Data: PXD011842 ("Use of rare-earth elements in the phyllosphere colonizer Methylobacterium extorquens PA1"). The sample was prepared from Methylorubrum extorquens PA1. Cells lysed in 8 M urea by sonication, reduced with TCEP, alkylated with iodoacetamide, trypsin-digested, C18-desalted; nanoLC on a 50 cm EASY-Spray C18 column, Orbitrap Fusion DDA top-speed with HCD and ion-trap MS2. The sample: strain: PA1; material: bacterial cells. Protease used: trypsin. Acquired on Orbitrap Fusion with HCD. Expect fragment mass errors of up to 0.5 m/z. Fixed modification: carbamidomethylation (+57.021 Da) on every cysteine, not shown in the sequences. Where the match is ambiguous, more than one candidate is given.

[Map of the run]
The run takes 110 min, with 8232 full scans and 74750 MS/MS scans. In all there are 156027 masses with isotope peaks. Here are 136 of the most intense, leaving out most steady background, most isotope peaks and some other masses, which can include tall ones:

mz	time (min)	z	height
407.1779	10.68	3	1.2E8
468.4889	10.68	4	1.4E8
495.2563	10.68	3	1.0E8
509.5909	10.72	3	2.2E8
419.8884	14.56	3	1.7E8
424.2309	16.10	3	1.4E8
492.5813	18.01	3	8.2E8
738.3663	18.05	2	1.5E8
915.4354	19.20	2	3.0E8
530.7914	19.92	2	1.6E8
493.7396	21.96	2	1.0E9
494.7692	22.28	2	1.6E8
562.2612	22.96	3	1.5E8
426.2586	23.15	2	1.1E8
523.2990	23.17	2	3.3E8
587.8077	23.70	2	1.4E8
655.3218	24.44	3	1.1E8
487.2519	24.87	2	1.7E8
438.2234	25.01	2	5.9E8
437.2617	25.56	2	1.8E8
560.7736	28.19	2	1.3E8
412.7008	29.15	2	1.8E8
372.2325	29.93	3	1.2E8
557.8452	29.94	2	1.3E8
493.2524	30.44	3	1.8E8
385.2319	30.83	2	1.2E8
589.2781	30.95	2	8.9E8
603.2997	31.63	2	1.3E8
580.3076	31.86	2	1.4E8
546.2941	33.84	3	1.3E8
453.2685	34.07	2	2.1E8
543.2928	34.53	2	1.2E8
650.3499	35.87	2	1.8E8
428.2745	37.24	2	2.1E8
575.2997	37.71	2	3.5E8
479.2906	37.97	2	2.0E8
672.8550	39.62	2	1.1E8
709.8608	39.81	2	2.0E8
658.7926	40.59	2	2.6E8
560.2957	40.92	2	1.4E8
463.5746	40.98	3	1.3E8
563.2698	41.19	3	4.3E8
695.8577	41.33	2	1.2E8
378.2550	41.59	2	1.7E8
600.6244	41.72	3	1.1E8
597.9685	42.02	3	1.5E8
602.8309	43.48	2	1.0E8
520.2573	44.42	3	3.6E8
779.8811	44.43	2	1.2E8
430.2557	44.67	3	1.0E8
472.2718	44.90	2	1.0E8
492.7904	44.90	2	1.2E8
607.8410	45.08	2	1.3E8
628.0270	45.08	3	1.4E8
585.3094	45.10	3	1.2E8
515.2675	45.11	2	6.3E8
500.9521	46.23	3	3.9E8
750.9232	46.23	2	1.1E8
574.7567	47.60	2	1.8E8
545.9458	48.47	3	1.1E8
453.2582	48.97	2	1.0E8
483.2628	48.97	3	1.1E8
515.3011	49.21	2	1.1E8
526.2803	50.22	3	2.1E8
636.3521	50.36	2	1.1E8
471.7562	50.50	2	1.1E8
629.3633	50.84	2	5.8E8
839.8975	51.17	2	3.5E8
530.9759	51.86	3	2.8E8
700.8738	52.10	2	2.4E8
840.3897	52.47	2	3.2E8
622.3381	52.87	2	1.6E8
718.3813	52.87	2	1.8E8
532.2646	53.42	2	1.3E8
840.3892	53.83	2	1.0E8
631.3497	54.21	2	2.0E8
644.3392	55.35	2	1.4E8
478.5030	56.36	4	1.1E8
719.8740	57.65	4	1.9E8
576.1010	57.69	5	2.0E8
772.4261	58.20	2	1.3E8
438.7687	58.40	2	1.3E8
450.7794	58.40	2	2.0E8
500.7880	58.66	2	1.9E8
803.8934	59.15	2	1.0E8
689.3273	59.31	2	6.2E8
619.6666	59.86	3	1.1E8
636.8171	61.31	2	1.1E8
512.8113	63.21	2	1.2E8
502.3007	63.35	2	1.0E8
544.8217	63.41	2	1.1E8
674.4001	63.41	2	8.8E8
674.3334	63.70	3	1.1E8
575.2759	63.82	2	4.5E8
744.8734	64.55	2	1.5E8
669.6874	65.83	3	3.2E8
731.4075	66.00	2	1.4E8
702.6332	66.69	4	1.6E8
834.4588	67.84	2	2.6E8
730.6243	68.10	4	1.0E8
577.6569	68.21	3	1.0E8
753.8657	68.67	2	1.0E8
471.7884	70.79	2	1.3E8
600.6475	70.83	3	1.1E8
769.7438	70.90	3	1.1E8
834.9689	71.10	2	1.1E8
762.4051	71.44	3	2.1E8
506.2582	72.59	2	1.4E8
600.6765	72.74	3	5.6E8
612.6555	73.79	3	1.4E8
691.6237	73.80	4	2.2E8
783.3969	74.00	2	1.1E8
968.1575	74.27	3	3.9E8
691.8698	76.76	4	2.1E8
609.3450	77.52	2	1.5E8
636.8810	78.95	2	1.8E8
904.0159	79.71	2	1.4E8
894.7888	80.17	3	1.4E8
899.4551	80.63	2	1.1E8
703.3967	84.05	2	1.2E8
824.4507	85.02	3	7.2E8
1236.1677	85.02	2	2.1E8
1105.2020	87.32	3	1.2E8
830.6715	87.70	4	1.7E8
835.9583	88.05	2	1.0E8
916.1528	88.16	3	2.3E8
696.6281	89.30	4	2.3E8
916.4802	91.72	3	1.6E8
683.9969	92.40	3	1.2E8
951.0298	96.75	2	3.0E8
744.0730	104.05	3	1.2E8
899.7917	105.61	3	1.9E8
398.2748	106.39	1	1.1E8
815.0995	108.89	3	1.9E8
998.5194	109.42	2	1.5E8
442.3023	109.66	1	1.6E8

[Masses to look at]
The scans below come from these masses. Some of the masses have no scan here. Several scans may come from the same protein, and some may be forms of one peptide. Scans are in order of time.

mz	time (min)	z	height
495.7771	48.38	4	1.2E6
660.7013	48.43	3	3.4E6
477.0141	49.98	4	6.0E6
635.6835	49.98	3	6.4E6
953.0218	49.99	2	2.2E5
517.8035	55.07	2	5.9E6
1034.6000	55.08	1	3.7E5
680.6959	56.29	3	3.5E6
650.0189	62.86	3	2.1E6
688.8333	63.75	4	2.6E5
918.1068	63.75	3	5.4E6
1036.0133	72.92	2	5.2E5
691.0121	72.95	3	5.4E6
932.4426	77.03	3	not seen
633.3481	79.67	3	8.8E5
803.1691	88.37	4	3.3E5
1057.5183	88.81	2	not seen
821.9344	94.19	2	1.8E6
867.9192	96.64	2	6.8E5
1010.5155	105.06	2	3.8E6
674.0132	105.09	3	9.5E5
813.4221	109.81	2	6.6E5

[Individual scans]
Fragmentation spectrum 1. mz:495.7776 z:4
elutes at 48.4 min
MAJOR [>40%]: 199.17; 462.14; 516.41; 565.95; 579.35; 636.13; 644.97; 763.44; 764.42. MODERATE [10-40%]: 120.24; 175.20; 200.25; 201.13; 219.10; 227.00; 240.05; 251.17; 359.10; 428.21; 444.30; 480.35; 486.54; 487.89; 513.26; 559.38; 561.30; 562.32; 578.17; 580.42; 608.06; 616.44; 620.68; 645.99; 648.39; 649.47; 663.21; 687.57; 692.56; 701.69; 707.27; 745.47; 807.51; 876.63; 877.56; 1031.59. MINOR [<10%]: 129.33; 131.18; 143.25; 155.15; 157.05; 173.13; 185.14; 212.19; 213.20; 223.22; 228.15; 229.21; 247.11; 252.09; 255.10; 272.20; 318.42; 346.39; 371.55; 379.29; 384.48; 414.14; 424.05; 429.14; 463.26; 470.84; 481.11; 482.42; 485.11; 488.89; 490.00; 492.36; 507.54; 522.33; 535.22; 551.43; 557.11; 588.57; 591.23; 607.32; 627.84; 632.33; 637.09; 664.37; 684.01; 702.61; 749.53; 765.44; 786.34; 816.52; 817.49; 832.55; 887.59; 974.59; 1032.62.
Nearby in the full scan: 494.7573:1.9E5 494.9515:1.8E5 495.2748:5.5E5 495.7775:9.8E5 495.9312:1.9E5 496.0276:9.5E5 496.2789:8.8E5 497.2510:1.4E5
First choice: HLGATVIGTVGSAEKAELAR [firm]
Source protein: Quinone oxidoreductase, NADPH-dependent (qor, A0A1P8QQ10, Methylorubrum extorquens)
Assignments: 644.97 y13(2+); 516.41 y10(2+); 579.35 b6; 565.95 y11(2+); 480.35 b5; 559.38 y5; 1031.59 y10; 692.56 b7 or y14-H2O(2+); 487.89 y9(2+); 444.30 y8(2+); 580.42 b6 13C; 701.69 y14(2+); 616.44 y12(2+); 175.20 y1; 251.17 b2; 687.57 y6; 974.59 y9; 749.53 b8; 551.43 a6; 832.55 b9-H2O; 887.59 y8; 816.52 y7; 379.29 b4; 1032.62 y10 13C; 229.21 y2-NH3; 223.22 a2

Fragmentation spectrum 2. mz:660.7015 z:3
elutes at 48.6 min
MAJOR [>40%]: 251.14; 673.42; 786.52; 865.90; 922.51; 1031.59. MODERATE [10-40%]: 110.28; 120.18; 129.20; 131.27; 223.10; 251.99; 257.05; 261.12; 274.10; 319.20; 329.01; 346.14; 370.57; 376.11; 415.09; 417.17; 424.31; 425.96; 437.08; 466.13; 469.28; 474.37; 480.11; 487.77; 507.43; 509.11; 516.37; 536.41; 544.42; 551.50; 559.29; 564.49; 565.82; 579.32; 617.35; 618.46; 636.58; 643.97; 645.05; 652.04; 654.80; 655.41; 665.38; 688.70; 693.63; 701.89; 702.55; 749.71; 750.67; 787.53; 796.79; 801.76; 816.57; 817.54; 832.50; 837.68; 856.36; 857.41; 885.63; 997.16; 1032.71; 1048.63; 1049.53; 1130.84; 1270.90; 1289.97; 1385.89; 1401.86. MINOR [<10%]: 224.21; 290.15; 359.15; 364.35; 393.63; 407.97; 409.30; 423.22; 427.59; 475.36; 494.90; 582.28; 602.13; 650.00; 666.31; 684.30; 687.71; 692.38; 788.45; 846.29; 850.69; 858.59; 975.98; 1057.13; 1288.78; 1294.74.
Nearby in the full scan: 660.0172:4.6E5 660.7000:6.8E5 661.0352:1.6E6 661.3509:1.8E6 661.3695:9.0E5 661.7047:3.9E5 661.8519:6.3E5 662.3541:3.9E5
The same neutral mass as scan 1, at another charge and at about the same time. Shared peaks include scan 1's b6, y5, y7, y9(2+), y10, y10(2+), y11(2+) and y13(2+).
First choice: HLGATVIGTVGSAEKAELAR [firm]
Source protein: Quinone oxidoreductase, NADPH-dependent (qor, A0A1P8QQ10, Methylorubrum extorquens)
Assignments: 865.90 y18(2+); 1031.59 y10; 251.14 b2; 922.51 y19(2+); 223.10 a2; 487.77 y9(2+); 579.32 b6; 1032.71 y10 13C; 816.57 y7; 801.76 y16(2+); 565.82 y11(2+); 645.05 y13(2+); 832.50 b9-H2O; 516.37 y10(2+); 559.29 y5; 425.96 b9(2+); 1401.86 y14; 290.15 b3-H2O or b6(2+); 692.38 b7; 850.69 b9; 359.15 y3; 1288.78 y13

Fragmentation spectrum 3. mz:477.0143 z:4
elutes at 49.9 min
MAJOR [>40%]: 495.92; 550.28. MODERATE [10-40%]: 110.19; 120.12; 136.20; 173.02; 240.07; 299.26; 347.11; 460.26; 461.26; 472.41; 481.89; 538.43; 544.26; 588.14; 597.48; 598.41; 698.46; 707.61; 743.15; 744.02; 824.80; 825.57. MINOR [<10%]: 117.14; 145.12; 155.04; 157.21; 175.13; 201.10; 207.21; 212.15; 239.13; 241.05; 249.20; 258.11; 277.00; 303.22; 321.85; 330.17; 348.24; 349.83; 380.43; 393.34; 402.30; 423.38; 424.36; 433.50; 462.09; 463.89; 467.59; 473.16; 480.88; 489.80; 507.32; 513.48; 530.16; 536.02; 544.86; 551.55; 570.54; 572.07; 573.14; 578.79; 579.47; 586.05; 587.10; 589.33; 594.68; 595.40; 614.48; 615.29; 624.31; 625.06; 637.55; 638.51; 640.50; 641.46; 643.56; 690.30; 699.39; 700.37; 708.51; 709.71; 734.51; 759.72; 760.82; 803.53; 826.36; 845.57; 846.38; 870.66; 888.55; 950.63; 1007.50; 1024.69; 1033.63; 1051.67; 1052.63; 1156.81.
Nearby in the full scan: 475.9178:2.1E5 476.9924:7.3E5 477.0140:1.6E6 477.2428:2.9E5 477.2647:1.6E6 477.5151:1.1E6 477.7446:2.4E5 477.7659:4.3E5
First choice: GSLYATRPTLFTHIATR [firm]
Source protein: Quinone oxidoreductase, NADPH-dependent (qor, A0A1P8QQ10, Methylorubrum extorquens)
Assignments: 550.28 y14(3+); 495.92 y13(3+); 460.26 y4; 347.11 y3; 299.26 y5(2+); 136.20 Imm-Y; 743.15 y13(2+); 597.48 y5; 544.26 b15(3+) or y14-H2O(3+); 110.19 Imm-H; 240.07 b3-H2O; 120.12 Imm-F; 461.26 y4 13C; 698.46 y6; 707.61 y12(2+); 824.80 y14(2+); 349.83 y6(2+); 175.13 y1; 699.39 y6 13C; 846.38 b8; 117.14 a2; 145.12 b2; 845.57 y7

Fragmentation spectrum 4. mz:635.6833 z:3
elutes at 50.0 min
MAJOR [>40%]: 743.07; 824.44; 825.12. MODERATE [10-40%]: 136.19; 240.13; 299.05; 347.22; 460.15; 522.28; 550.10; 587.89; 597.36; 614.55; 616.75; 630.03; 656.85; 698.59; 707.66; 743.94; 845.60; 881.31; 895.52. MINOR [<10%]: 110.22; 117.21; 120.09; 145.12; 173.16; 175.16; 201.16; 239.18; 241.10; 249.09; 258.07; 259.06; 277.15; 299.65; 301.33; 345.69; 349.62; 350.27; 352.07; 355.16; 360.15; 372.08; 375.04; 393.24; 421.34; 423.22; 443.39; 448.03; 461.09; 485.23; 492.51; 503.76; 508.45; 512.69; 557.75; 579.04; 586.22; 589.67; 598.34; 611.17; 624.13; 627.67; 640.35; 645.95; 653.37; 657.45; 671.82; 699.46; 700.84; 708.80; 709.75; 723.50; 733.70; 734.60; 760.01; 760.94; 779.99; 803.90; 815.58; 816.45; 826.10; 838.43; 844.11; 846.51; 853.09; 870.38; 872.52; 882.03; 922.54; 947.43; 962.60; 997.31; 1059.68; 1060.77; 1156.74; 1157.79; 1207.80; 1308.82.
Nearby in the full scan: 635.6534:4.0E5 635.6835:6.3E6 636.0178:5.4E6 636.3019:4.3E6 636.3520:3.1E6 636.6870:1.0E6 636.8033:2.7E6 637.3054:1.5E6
The same neutral mass as scan 3, at another charge and at about the same time. Shared peaks include scan 3's y4, y5, y5(2+), y7, y12(2+), y13(2+), y14(2+) and y14(3+).
First choice: GSLYATRPTLFTHIATR [firm]
Source protein: Quinone oxidoreductase, NADPH-dependent (qor, A0A1P8QQ10, Methylorubrum extorquens)
Assignments: 743.07 y13(2+); 824.44 y14(2+); 707.66 y12(2+); 881.31 y15(2+); 240.13 b3-H2O; 460.15 y4; 630.03 parent-H2O(3+); 299.05 y5(2+); 587.89 y15(3+); 550.10 y14(3+); 698.59 y6 or y12-H2O(2+); 597.36 y5; 347.22 y3; 845.60 y7; 136.19 Imm-Y; 656.85 y11(2+); 616.75 y16(3+); 815.58 b15(2+) or y14-H2O(2+); 120.09 Imm-F; 1308.82 b12; 723.50 b13(2+); 1156.74 y10; 175.16 y1; 579.04 y10(2+); 110.22 Imm-H; 145.12 b2; 461.09 y4 13C; 779.99 b14(2+); 1059.68 y9; 947.43 b9; 1207.80 b11; 598.34 y5 13C; 1157.79 y10 13C; 421.34 b4

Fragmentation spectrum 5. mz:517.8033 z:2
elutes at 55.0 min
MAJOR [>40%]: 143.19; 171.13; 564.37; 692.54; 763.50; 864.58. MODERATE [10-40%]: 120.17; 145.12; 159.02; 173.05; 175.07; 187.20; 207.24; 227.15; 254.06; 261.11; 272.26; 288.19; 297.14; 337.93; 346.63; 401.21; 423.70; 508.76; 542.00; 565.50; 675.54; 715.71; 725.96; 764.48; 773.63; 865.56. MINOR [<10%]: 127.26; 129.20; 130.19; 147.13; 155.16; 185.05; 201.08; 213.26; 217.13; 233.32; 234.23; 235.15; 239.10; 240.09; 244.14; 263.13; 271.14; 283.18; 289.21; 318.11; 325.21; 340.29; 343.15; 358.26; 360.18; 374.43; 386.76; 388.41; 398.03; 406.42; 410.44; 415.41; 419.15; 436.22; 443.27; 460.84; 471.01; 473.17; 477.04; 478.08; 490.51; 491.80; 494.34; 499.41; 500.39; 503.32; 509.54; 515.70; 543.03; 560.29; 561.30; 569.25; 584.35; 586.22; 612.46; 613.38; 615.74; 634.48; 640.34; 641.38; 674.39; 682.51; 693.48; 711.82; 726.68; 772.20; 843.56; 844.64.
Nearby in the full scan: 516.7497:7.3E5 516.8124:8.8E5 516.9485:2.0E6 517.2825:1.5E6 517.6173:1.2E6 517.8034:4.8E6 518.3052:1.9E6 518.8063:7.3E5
First choice: GLTAQYLLR [firm]
Source protein: Quinone oxidoreductase, NADPH-dependent (qor, A0A1P8QQ10, Methylorubrum extorquens)
Assignments: 143.19 a2; 564.37 y4; 692.54 y5; 864.58 y7; 763.50 y6; 171.13 b2; 175.07 y1; 508.76 parent-H2O(2+); 272.26 b3; 254.06 b3-H2O; 288.19 y2; 401.21 y3; 865.56 y7 13C; 565.50 y4 13C; 764.48 y6 13C; 325.21 b4-H2O; 693.48 y5 13C; 271.14 y2-NH3; 343.15 b4; 843.56 b8-NH3; 634.48 b6; 244.14 a3

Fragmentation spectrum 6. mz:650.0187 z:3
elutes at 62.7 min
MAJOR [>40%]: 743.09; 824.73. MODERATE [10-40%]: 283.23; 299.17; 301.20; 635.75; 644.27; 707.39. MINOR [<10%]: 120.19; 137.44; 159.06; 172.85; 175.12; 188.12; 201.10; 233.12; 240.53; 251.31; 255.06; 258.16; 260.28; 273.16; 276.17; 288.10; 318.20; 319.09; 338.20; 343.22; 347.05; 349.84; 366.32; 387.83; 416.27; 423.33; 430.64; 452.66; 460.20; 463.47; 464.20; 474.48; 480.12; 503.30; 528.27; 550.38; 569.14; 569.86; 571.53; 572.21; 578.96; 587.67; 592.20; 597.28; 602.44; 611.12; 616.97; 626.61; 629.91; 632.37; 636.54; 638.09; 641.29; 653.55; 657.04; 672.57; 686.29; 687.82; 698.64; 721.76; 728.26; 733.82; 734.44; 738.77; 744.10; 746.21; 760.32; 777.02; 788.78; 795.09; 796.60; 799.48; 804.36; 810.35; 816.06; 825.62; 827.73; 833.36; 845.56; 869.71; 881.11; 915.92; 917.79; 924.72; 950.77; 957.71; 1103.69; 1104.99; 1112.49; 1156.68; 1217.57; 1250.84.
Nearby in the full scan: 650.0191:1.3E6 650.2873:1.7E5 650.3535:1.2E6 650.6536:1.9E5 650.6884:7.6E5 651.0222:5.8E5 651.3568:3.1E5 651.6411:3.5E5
Against scan 3, the neutral mass is about 43.01 Da heavier. Recurring here: scan 3's y1, y5(2+), y7, y12(2+), y13(2+) and y14(2+). Moved by the same mass: that scan's b2 to 188.12.
First choice: (+43.01)-GSLYATRPTLFTHIATR [good]
Source protein: Quinone oxidoreductase, NADPH-dependent (qor, A0A1P8QQ10, Methylorubrum extorquens)
Assignments: 824.73 y14(2+); 743.09 y13(2+); 283.23 b3-H2O; 644.27 parent-H2O(3+); 707.39 y12(2+); 301.20 b3; 299.17 y5(2+); 698.64 y6 or y12-H2O(2+); 587.67 y15(3+); 273.16 a3; 1156.68 y10; 188.12 b2; 120.19 Imm-F; 464.20 b4; 845.56 y7; 1103.69 b10; 175.12 y1; 276.17 y2

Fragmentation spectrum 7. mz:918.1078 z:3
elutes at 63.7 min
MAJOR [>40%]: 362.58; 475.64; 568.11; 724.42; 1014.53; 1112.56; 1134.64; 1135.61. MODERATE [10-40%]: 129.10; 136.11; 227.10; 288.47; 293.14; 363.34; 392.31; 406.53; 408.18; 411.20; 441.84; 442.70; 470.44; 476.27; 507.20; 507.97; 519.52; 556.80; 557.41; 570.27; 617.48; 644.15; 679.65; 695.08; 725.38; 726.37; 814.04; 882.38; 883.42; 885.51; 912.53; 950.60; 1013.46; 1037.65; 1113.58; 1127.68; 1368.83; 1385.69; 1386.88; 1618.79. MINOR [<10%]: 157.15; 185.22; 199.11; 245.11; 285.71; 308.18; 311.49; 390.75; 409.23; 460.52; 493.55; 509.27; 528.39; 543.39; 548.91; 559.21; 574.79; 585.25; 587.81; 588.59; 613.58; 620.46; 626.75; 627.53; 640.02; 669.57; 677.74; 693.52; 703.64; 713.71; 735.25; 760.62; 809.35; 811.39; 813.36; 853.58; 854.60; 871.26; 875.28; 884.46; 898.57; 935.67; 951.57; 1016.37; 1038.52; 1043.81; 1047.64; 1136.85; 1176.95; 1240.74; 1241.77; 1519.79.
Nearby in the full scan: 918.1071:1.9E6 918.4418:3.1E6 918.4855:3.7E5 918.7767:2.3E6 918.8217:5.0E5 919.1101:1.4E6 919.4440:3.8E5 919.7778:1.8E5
First choice: VHAYGGPEAMVYEDVPSPEPGPGQIR [firm]
Source protein: Quinone oxidoreductase, NADPH-dependent (qor, A0A1P8QQ10, Methylorubrum extorquens)
Assignments: 568.11 y11(2+); 1134.64 y11; 724.42 y7; 362.58 y7(2+); 1135.61 y11 13C; 475.64 y9(2+); 1112.56 b11; 1013.46 b10; 1113.58 b11 13C; 725.38 y7 13C; 441.84 b9(2+); 136.11 Imm-Y; 507.20 b10(2+); 556.80 b11(2+); 882.38 b9; 950.60 y9 or b18(2+); 519.52 y10(2+); 617.48 y12(2+); 1037.65 y10; 1618.79 b15; 883.42 b9 13C; 293.14 b6(2+); 570.27 y5; 1038.52 y10 13C; 760.62 b14(2+); 811.39 b8; 585.25 b6; 308.18 b3; 285.71 y5(2+); 1519.79 b14; 528.39 b5; 157.15 y1-H2O; 853.58 y8

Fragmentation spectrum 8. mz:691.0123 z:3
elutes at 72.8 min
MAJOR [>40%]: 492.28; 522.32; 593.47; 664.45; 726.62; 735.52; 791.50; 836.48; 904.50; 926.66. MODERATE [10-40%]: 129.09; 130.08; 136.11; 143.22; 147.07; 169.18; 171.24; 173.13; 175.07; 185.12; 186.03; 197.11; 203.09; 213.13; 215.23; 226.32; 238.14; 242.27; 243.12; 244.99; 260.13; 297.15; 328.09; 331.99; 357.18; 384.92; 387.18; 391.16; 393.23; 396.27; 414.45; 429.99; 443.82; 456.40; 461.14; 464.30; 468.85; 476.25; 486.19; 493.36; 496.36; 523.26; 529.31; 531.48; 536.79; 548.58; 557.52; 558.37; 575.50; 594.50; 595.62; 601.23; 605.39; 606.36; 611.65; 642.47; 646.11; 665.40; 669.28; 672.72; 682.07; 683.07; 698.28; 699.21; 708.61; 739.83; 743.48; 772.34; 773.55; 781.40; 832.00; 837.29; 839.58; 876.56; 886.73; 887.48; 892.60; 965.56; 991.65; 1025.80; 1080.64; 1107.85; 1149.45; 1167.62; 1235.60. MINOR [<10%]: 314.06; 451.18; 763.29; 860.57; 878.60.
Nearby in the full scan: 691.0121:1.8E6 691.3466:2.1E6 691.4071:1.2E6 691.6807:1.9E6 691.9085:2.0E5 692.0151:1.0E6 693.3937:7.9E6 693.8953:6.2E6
First choice: GVVHVPDSISDETAAAMMLK [firm]
Source protein: Quinone oxidoreductase, NADPH-dependent (qor, A0A1P8QQ10, Methylorubrum extorquens)
Assignments: 492.28 b5; 664.45 y6; 735.52 y7; 791.50 b8; 593.47 y5; 836.48 y8; 522.32 y4; 904.50 b9; 396.27 b8(2+); 496.36 b10(2+); 260.13 y2; 391.16 y3; 147.07 y1; 1167.62 y11; 965.56 y9; 991.65 b10; 1080.64 y10; 393.23 b4; 493.36 b5 13C; 1235.60 b12; 594.50 y5 13C; 523.26 y4 13C; 197.11 b4(2+); 242.27 y2-H2O; 837.29 y8 13C; 665.40 y6 13C; 739.83 b15(2+)

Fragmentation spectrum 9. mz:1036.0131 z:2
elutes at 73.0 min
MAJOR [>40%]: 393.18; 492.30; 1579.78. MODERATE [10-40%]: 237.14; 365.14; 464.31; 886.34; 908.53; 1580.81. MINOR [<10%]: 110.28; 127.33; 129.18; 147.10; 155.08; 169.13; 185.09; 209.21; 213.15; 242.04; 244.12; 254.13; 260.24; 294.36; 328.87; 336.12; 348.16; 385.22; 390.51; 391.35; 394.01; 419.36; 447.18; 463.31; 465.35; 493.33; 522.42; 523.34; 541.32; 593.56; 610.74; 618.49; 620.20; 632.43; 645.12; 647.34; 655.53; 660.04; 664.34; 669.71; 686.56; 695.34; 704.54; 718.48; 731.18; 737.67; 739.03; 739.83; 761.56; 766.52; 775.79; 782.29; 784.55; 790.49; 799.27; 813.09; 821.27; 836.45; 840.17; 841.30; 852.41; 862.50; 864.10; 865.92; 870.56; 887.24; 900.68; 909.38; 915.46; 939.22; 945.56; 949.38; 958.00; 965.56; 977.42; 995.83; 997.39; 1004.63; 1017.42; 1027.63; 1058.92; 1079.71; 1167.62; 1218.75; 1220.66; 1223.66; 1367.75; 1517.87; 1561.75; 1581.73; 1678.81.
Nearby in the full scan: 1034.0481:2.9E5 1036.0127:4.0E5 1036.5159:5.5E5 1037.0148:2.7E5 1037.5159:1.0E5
The same neutral mass as scan 8, in a different charge state and at about the same time. Shared peaks include that scan's b5, y1, y2, y4, y6, y8, y9 and y11.
First choice: GVVHVPDSISDETAAAMMLK [firm]
Source protein: Quinone oxidoreductase, NADPH-dependent (qor, A0A1P8QQ10, Methylorubrum extorquens)
Assignments: 492.30 b5; 1579.78 y15; 393.18 b4; 464.31 a5; 1580.81 y15 13C; 365.14 a4; 908.53 y17(2+); 886.34 b9-H2O; 493.33 b5 13C; 394.01 b4 13C; 260.24 y2; 664.34 y6; 965.56 y9; 1167.62 y11; 1367.75 y13; 1678.81 y16; 836.45 y8; 147.10 y1; 647.34 y6-NH3; 887.24 b9-H2O 13C; 958.00 y18(2+); 522.42 y4; 1561.75 y15-H2O; 718.48 y7-NH3

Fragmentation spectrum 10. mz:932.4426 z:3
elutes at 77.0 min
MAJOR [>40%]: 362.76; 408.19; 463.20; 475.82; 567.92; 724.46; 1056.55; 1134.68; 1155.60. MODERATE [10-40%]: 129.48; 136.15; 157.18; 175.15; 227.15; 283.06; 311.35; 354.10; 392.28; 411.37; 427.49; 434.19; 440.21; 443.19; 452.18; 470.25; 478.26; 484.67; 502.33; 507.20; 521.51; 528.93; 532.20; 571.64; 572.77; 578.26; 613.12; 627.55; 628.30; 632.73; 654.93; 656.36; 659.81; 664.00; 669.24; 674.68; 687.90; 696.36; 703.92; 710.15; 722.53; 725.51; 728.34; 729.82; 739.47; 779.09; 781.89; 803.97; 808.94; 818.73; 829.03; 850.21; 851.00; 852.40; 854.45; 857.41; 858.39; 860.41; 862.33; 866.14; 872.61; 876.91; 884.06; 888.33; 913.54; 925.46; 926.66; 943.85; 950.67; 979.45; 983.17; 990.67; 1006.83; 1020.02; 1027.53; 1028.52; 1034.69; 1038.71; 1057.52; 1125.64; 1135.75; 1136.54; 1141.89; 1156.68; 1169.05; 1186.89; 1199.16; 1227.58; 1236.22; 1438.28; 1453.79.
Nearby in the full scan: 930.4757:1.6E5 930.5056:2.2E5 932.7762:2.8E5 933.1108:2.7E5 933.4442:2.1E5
Compared with scan 7, the neutral mass is about 43.00 Da heavier. The peaks in common include that scan's y7, y7(2+), y9(2+), y11 and y11(2+). Shifted by that mass, divided by the ion's charge: scan 7's b6 to 628.30, b8 to 854.45, b9 to 925.46, b9(2+) to 463.20, b10 to 1056.55.
First choice: (+43.01)-VHAYGGPEAMVYEDVPSPEPGPGQIR [tentative]
Source protein: Quinone oxidoreductase, NADPH-dependent (qor, A0A1P8QQ10, Methylorubrum extorquens), if the peptide is right
Assignments: 567.92 y11(2+); 475.82 y9(2+); 724.46 y7; 1134.68 y11; 1056.55 b10; 463.20 b9(2+); 362.76 y7(2+); 1155.60 b11; 854.45 b8; 950.67 y9; 136.15 Imm-Y; 1135.75 y11 13C; 578.26 b11(2+); 739.47 y14(2+); 925.46 b9; 175.15 y1; 1057.52 b10 13C; 528.93 b10(2+); 627.55 y6; 1028.52 a10; 157.18 y1-H2O; 1156.68 b11 13C; 725.51 y7 13C; 628.30 b6; 781.89 b14(2+); 1141.89 y22(2+)

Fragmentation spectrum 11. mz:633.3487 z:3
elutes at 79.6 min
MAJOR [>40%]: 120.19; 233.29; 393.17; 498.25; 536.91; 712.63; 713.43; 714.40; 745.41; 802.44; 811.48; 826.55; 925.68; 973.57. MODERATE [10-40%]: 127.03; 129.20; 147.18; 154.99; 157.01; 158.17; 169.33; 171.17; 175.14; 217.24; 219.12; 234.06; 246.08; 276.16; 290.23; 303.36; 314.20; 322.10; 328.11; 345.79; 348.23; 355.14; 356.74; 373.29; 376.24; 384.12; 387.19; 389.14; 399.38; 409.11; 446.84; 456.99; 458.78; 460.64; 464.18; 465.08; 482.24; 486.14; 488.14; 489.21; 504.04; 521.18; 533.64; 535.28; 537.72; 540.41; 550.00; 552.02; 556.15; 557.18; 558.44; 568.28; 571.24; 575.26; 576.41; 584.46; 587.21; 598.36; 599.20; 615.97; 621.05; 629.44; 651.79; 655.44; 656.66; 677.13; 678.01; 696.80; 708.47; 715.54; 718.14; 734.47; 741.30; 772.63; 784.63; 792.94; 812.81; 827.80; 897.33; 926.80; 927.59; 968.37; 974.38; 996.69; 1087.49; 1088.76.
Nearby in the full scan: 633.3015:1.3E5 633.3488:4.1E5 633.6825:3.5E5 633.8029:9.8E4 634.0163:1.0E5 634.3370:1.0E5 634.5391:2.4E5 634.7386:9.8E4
First choice: VRQTAVGVNFIDIYFR [firm]
Source protein: Quinone oxidoreductase, NADPH-dependent (qor, A0A1P8QQ10, Methylorubrum extorquens)
Assignments: 713.43 y5; 811.48 b8; 826.55 y6; 536.91 b10(2+); 973.57 y7; 120.19 Imm-F; 925.68 b9; 1087.49 y8; 598.36 y4; 175.14 y1; 655.44 b6; 356.74 b7(2+); 322.10 y2; 926.80 b9 13C; 974.38 y7 13C

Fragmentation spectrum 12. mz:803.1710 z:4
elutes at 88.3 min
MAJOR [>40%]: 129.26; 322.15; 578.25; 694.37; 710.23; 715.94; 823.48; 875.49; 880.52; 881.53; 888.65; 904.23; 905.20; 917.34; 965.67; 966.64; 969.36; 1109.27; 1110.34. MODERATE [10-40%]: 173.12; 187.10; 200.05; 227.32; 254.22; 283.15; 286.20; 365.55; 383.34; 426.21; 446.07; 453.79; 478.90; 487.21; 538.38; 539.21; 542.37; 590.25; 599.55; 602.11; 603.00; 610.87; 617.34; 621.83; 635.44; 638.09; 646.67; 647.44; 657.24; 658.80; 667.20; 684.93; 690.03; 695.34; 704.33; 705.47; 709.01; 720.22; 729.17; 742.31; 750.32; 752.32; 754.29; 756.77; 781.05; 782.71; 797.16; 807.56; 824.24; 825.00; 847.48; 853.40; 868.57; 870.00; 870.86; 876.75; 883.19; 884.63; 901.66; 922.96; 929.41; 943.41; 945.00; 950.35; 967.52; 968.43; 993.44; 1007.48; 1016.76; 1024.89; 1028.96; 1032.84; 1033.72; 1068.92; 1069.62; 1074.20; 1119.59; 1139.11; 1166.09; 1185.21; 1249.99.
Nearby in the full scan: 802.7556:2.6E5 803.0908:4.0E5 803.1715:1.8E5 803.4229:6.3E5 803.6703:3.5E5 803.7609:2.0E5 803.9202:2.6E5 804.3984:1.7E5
First choice: SGAYKAPSLPFTLGKEGAGVVDALGEGVTDFR [firm]
Source protein: Quinone oxidoreductase, NADPH-dependent (qor, A0A1P8QQ10, Methylorubrum extorquens)
Assignments: 322.15 y2; 966.64 b20(2+); 880.52 y8; 917.34 b19(2+); 875.49 b9; 1109.27 b23(2+); 881.53 y8 13C; 694.37 y6; 823.48 y7; 578.25 b6; 888.65 b18(2+); 993.44 y9; 853.40 b17(2+); 538.38 y4; 1119.59 b11 or y22(2+); 695.34 y6 13C; 254.22 b5(2+); 1166.09 b24(2+); 610.87 b12(2+)

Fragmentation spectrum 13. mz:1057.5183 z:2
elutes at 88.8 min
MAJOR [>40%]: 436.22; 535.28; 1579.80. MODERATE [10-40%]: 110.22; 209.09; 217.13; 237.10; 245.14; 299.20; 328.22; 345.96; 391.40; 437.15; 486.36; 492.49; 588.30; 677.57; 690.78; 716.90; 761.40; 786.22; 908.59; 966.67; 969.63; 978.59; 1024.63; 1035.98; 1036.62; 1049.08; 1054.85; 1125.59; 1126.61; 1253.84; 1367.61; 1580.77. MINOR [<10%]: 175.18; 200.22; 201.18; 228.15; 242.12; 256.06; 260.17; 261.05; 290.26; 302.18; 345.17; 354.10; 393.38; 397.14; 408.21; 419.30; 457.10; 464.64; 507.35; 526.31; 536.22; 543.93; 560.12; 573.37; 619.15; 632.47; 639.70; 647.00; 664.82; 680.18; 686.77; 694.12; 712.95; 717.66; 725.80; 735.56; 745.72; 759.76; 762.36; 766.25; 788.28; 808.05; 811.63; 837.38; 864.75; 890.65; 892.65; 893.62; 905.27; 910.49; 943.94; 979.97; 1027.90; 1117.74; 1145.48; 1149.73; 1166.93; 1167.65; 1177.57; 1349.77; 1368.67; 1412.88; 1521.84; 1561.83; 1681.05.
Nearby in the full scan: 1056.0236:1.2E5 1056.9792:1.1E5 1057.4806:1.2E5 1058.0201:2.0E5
Relative to scan 8, the neutral mass is about 43.01 Da heavier. Recurring here: that scan's y2, y7 and y11. Moved by the same mass, divided by the ion's charge: that scan's b4 to 436.22, b5 to 535.28, b15(2+) to 761.40.
First choice: (+43.01)-GVVHVPDSISDETAAAMMLK [good]
Source protein: Quinone oxidoreductase, NADPH-dependent (qor, A0A1P8QQ10, Methylorubrum extorquens)
Assignments: 436.22 b4; 1579.80 y15; 535.28 b5; 1580.77 y15 13C; 761.40 b15(2+); 908.59 y17(2+); 1367.61 y13; 299.20 b3; 437.15 b4 13C; 1368.67 y13 13C; 1167.65 y11; 242.12 y2-H2O; 725.80 b14(2+); 200.22 b2; 507.35 a5; 536.22 b5 13C; 1349.77 y13-H2O; 735.56 y7; 408.21 a4; 1521.84 b15; 260.17 y2; 632.47 b6

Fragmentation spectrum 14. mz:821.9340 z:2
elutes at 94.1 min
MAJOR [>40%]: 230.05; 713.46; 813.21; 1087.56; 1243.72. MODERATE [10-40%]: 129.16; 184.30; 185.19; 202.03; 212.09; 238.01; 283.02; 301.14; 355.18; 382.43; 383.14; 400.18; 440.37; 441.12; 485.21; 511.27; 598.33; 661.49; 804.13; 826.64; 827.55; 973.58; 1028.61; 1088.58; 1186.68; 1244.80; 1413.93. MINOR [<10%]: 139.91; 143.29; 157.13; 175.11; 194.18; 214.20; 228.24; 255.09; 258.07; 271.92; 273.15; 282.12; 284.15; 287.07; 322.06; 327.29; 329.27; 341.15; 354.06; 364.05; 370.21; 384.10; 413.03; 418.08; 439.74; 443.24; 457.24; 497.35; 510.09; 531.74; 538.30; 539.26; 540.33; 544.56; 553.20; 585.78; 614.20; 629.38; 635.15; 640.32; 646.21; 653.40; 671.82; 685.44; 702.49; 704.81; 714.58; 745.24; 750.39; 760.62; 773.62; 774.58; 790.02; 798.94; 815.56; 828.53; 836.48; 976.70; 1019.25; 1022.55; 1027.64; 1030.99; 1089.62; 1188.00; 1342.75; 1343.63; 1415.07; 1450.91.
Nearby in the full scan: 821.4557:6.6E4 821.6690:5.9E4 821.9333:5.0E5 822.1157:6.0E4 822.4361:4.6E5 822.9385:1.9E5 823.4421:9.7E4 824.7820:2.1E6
Against scan 11, the neutral mass is about 255.17 Da lighter. Shared peaks include scan 11's y1, y2, y4, y5, y6, y7 and y8. Moved by the same mass: that scan's b6 to 400.18 (b4 here).
First choice: QTAVGVNFIDIYFR [firm]
Source protein: Quinone oxidoreductase, NADPH-dependent (qor, A0A1P8QQ10, Methylorubrum extorquens)
Assignments: 813.21 parent-H2O(2+); 1243.72 y10; 1087.56 y8; 230.05 b2; 713.46 y5; 440.37 b5-NH3; 485.21 y3; 598.33 y4; 826.64 y6; 1244.80 y10 13C; 1088.58 y8 13C; 400.18 b4; 1413.93 y12; 973.58 y7; 301.14 b3; 383.14 b4-NH3; 212.09 b2-H2O; 283.02 b3-H2O; 202.03 a2; 827.55 y6 13C; 1186.68 y9; 1028.61 b10-NH3; 544.56 y8(2+); 1027.64 b10-H2O; 671.82 y11(2+); 714.58 y5 13C; 538.30 b6-H2O; 1342.75 y11; 1415.07 y12 13C; 384.10 b4-NH3 13C; 653.40 b7-NH3; 175.11 y1; 457.24 b5; 157.13 y1-H2O; 1343.63 y11 13C; 273.15 a3; 322.06 y2

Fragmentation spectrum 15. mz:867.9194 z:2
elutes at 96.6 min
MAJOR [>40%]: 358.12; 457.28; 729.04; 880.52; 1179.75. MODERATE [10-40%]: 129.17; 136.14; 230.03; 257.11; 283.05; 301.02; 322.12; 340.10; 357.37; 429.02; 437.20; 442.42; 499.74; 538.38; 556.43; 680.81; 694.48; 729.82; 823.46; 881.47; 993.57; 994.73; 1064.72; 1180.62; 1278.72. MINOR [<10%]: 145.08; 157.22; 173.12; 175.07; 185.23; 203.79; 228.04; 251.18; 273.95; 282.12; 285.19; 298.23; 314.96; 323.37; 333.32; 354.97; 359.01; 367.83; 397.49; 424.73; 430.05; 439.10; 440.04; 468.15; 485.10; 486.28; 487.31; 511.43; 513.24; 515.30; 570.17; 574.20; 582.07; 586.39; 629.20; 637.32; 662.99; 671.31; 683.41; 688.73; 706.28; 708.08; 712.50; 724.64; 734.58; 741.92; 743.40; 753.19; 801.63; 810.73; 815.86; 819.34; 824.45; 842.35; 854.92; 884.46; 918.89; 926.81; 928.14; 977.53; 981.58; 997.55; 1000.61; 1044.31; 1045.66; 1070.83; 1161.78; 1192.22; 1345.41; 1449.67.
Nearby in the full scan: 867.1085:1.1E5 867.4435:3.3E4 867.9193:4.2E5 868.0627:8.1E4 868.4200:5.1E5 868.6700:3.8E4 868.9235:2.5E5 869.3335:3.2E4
Compared with scan 12, this peptide measures about 1474.83 Da lighter. Recurring here: scan 12's y2, y6, y7, y8 and y9.
First choice: (+43.01)-EGAGVVDALGEGVTDFR [good]
Source protein: Quinone oxidoreductase, NADPH-dependent (qor, A0A1P8QQ10, Methylorubrum extorquens)
Assignments: 358.12 b4; 880.52 y8; 457.28 b5; 1179.75 y11; 322.12 y2; 993.57 y9; 1278.72 y12; 694.48 y6; 301.02 b3; 881.47 y8 13C; 994.73 y9 13C; 556.43 b6; 437.20 y3; 230.03 b2; 538.38 y4 or b6-H2O; 1180.62 y11 13C; 283.05 b3-H2O; 340.10 b4-H2O; 823.46 y7; 1064.72 y10; 145.08 a1; 439.10 b5-H2O; 173.12 b1; 671.31 b7; 637.32 y5; 1161.78 y11-H2O; 157.22 y1-H2O; 359.01 b4 13C; 175.07 y1; 824.45 y7 13C

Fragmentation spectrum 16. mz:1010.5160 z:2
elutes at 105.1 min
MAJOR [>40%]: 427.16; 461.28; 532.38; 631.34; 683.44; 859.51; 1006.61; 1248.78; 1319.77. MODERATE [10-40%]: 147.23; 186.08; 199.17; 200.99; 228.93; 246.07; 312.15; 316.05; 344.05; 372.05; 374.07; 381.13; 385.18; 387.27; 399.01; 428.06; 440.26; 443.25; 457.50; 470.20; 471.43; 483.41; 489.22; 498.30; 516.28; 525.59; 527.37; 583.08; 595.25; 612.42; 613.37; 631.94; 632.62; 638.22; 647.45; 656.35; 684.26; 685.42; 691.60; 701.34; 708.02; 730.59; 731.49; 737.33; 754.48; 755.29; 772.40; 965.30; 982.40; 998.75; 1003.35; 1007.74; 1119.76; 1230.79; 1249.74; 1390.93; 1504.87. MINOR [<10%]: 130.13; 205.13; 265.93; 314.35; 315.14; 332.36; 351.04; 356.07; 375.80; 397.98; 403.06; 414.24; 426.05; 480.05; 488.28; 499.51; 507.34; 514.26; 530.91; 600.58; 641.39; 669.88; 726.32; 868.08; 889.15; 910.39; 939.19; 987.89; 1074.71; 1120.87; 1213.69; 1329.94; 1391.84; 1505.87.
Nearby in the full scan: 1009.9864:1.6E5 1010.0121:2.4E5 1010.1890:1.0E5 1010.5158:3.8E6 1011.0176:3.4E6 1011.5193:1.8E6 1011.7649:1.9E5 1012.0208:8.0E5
First choice: ESLDANAAELFEVVASGAVK [firm]
Source protein: Quinone oxidoreductase, NADPH-dependent (qor, A0A1P8QQ10, Methylorubrum extorquens)
Assignments: 1319.77 y13; 1006.61 y10; 427.16 b4-H2O; 683.44 b7-H2O; 859.51 y9; 532.38 y6; 631.34 y7; 461.28 y5; 1248.78 y12; 1119.76 y11; 613.37 b6-NH3 or y7-H2O; 730.59 y8; 1007.74 y10 13C; 755.29 b8-NH3; 1504.87 y15; 1390.93 y14; 428.06 b4-H2O 13C; 516.28 b5; 754.48 b8-H2O; 1249.74 y12 13C; 312.15 b3-H2O; 147.23 y1; 498.30 b5-H2O; 701.34 b7; 772.40 b8; 731.49 y8 13C; 199.17 b2-H2O; 130.13 y1-NH3; 1120.87 y11 13C; 488.28 a5; 1391.84 y14 13C; 1505.87 y15 13C

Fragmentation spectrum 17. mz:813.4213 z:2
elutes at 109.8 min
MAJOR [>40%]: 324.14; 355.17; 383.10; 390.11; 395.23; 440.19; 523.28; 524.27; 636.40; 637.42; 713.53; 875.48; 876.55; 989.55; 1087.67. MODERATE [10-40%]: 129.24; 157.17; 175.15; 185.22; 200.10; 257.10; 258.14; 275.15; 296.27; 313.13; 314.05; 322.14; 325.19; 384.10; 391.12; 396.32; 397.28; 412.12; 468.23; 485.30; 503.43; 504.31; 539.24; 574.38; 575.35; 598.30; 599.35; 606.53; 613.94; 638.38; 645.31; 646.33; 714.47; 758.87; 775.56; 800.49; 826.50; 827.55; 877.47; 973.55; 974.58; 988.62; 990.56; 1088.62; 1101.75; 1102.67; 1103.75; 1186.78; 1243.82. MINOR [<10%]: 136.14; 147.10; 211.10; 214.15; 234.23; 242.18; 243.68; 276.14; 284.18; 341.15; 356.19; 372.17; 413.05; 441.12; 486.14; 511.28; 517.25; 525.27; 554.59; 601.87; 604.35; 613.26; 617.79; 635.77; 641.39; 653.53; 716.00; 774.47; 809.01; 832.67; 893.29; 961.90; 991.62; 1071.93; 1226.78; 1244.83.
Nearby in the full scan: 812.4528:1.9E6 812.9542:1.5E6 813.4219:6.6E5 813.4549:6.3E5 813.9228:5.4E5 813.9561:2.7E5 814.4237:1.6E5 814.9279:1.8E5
Compared with scan 14, this peptide measures about 17.03 Da lighter. Shared peaks include scan 14's y3, y4, y5, y6, y7, y8, y9 and y10. Moved by the same mass: scan 14's b3 to 284.18, b4 to 383.10, b5 to 440.19.
First choice: (-17.03)-QTAVGVNFIDIYFR [firm]
Source protein: Quinone oxidoreductase, NADPH-dependent (qor, A0A1P8QQ10, Methylorubrum extorquens)
Assignments: 440.19 b5; 1087.67 y8; 383.10 b4; 713.53 y5; 485.30 y3; 973.55 y7; 826.50 y6; 800.49 b8; 1243.82 y10; 598.30 y4; 322.14 y2; 1088.62 y8 13C; 412.12 a5; 468.23 y3-NH3; 539.24 b6; 175.15 y1; 384.10 b4 13C; 827.55 y6 13C; 974.58 y7 13C; 157.17 y1-H2O; 1186.78 y9; 714.47 y5 13C; 185.22 a2; 486.14 y3 13C; 136.14 Imm-Y; 1244.83 y10 13C; 653.53 b7; 441.12 b5 13C; 511.28 a6; 284.18 b3

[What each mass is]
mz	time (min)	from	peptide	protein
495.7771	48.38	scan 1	HLGATVIGTVGSAEKAELAR	qor
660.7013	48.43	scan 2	HLGATVIGTVGSAEKAELAR	qor
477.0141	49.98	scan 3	GSLYATRPTLFTHIATR	qor
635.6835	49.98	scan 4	GSLYATRPTLFTHIATR	qor
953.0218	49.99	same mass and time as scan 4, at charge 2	GSLYATRPTLFTHIATR	qor
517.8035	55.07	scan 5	GLTAQYLLR	qor
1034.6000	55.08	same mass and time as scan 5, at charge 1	GLTAQYLLR	qor
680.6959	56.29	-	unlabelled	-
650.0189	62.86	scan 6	(+43.01)-GSLYATRPTLFTHIATR	qor
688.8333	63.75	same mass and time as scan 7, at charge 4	VHAYGGPEAMVYEDVPSPEPGPGQIR	qor
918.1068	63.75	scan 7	VHAYGGPEAMVYEDVPSPEPGPGQIR	qor
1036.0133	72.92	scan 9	GVVHVPDSISDETAAAMMLK	qor
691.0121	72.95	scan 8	GVVHVPDSISDETAAAMMLK	qor
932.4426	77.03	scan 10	(+43.01)-VHAYGGPEAMVYEDVPSPEPGPGQIR (uncertain)	qor, if the peptide is right
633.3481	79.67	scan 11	VRQTAVGVNFIDIYFR	qor
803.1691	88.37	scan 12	SGAYKAPSLPFTLGKEGAGVVDALGEGVTDFR	qor
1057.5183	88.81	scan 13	(+43.01)-GVVHVPDSISDETAAAMMLK	qor
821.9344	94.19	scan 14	QTAVGVNFIDIYFR	qor
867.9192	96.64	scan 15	(+43.01)-EGAGVVDALGEGVTDFR	qor
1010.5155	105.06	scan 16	ESLDANAAELFEVVASGAVK	qor
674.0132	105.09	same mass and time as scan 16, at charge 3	ESLDANAAELFEVVASGAVK	qor
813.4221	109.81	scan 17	(-17.03)-QTAVGVNFIDIYFR	qor

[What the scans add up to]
- Scans 1, 2, 3, 4, 5, 6, 7, 8, 9, 11, 12, 13, 14, 15, 16 and 17: 10 peptides of Quinone oxidoreductase, NADPH-dependent (qor, A0A1P8QQ10, Methylorubrum extorquens). These scans cover residues 6-79, 103-131, 161-180 and 255-291 of its 323 residues. Scan 10 may belong here too.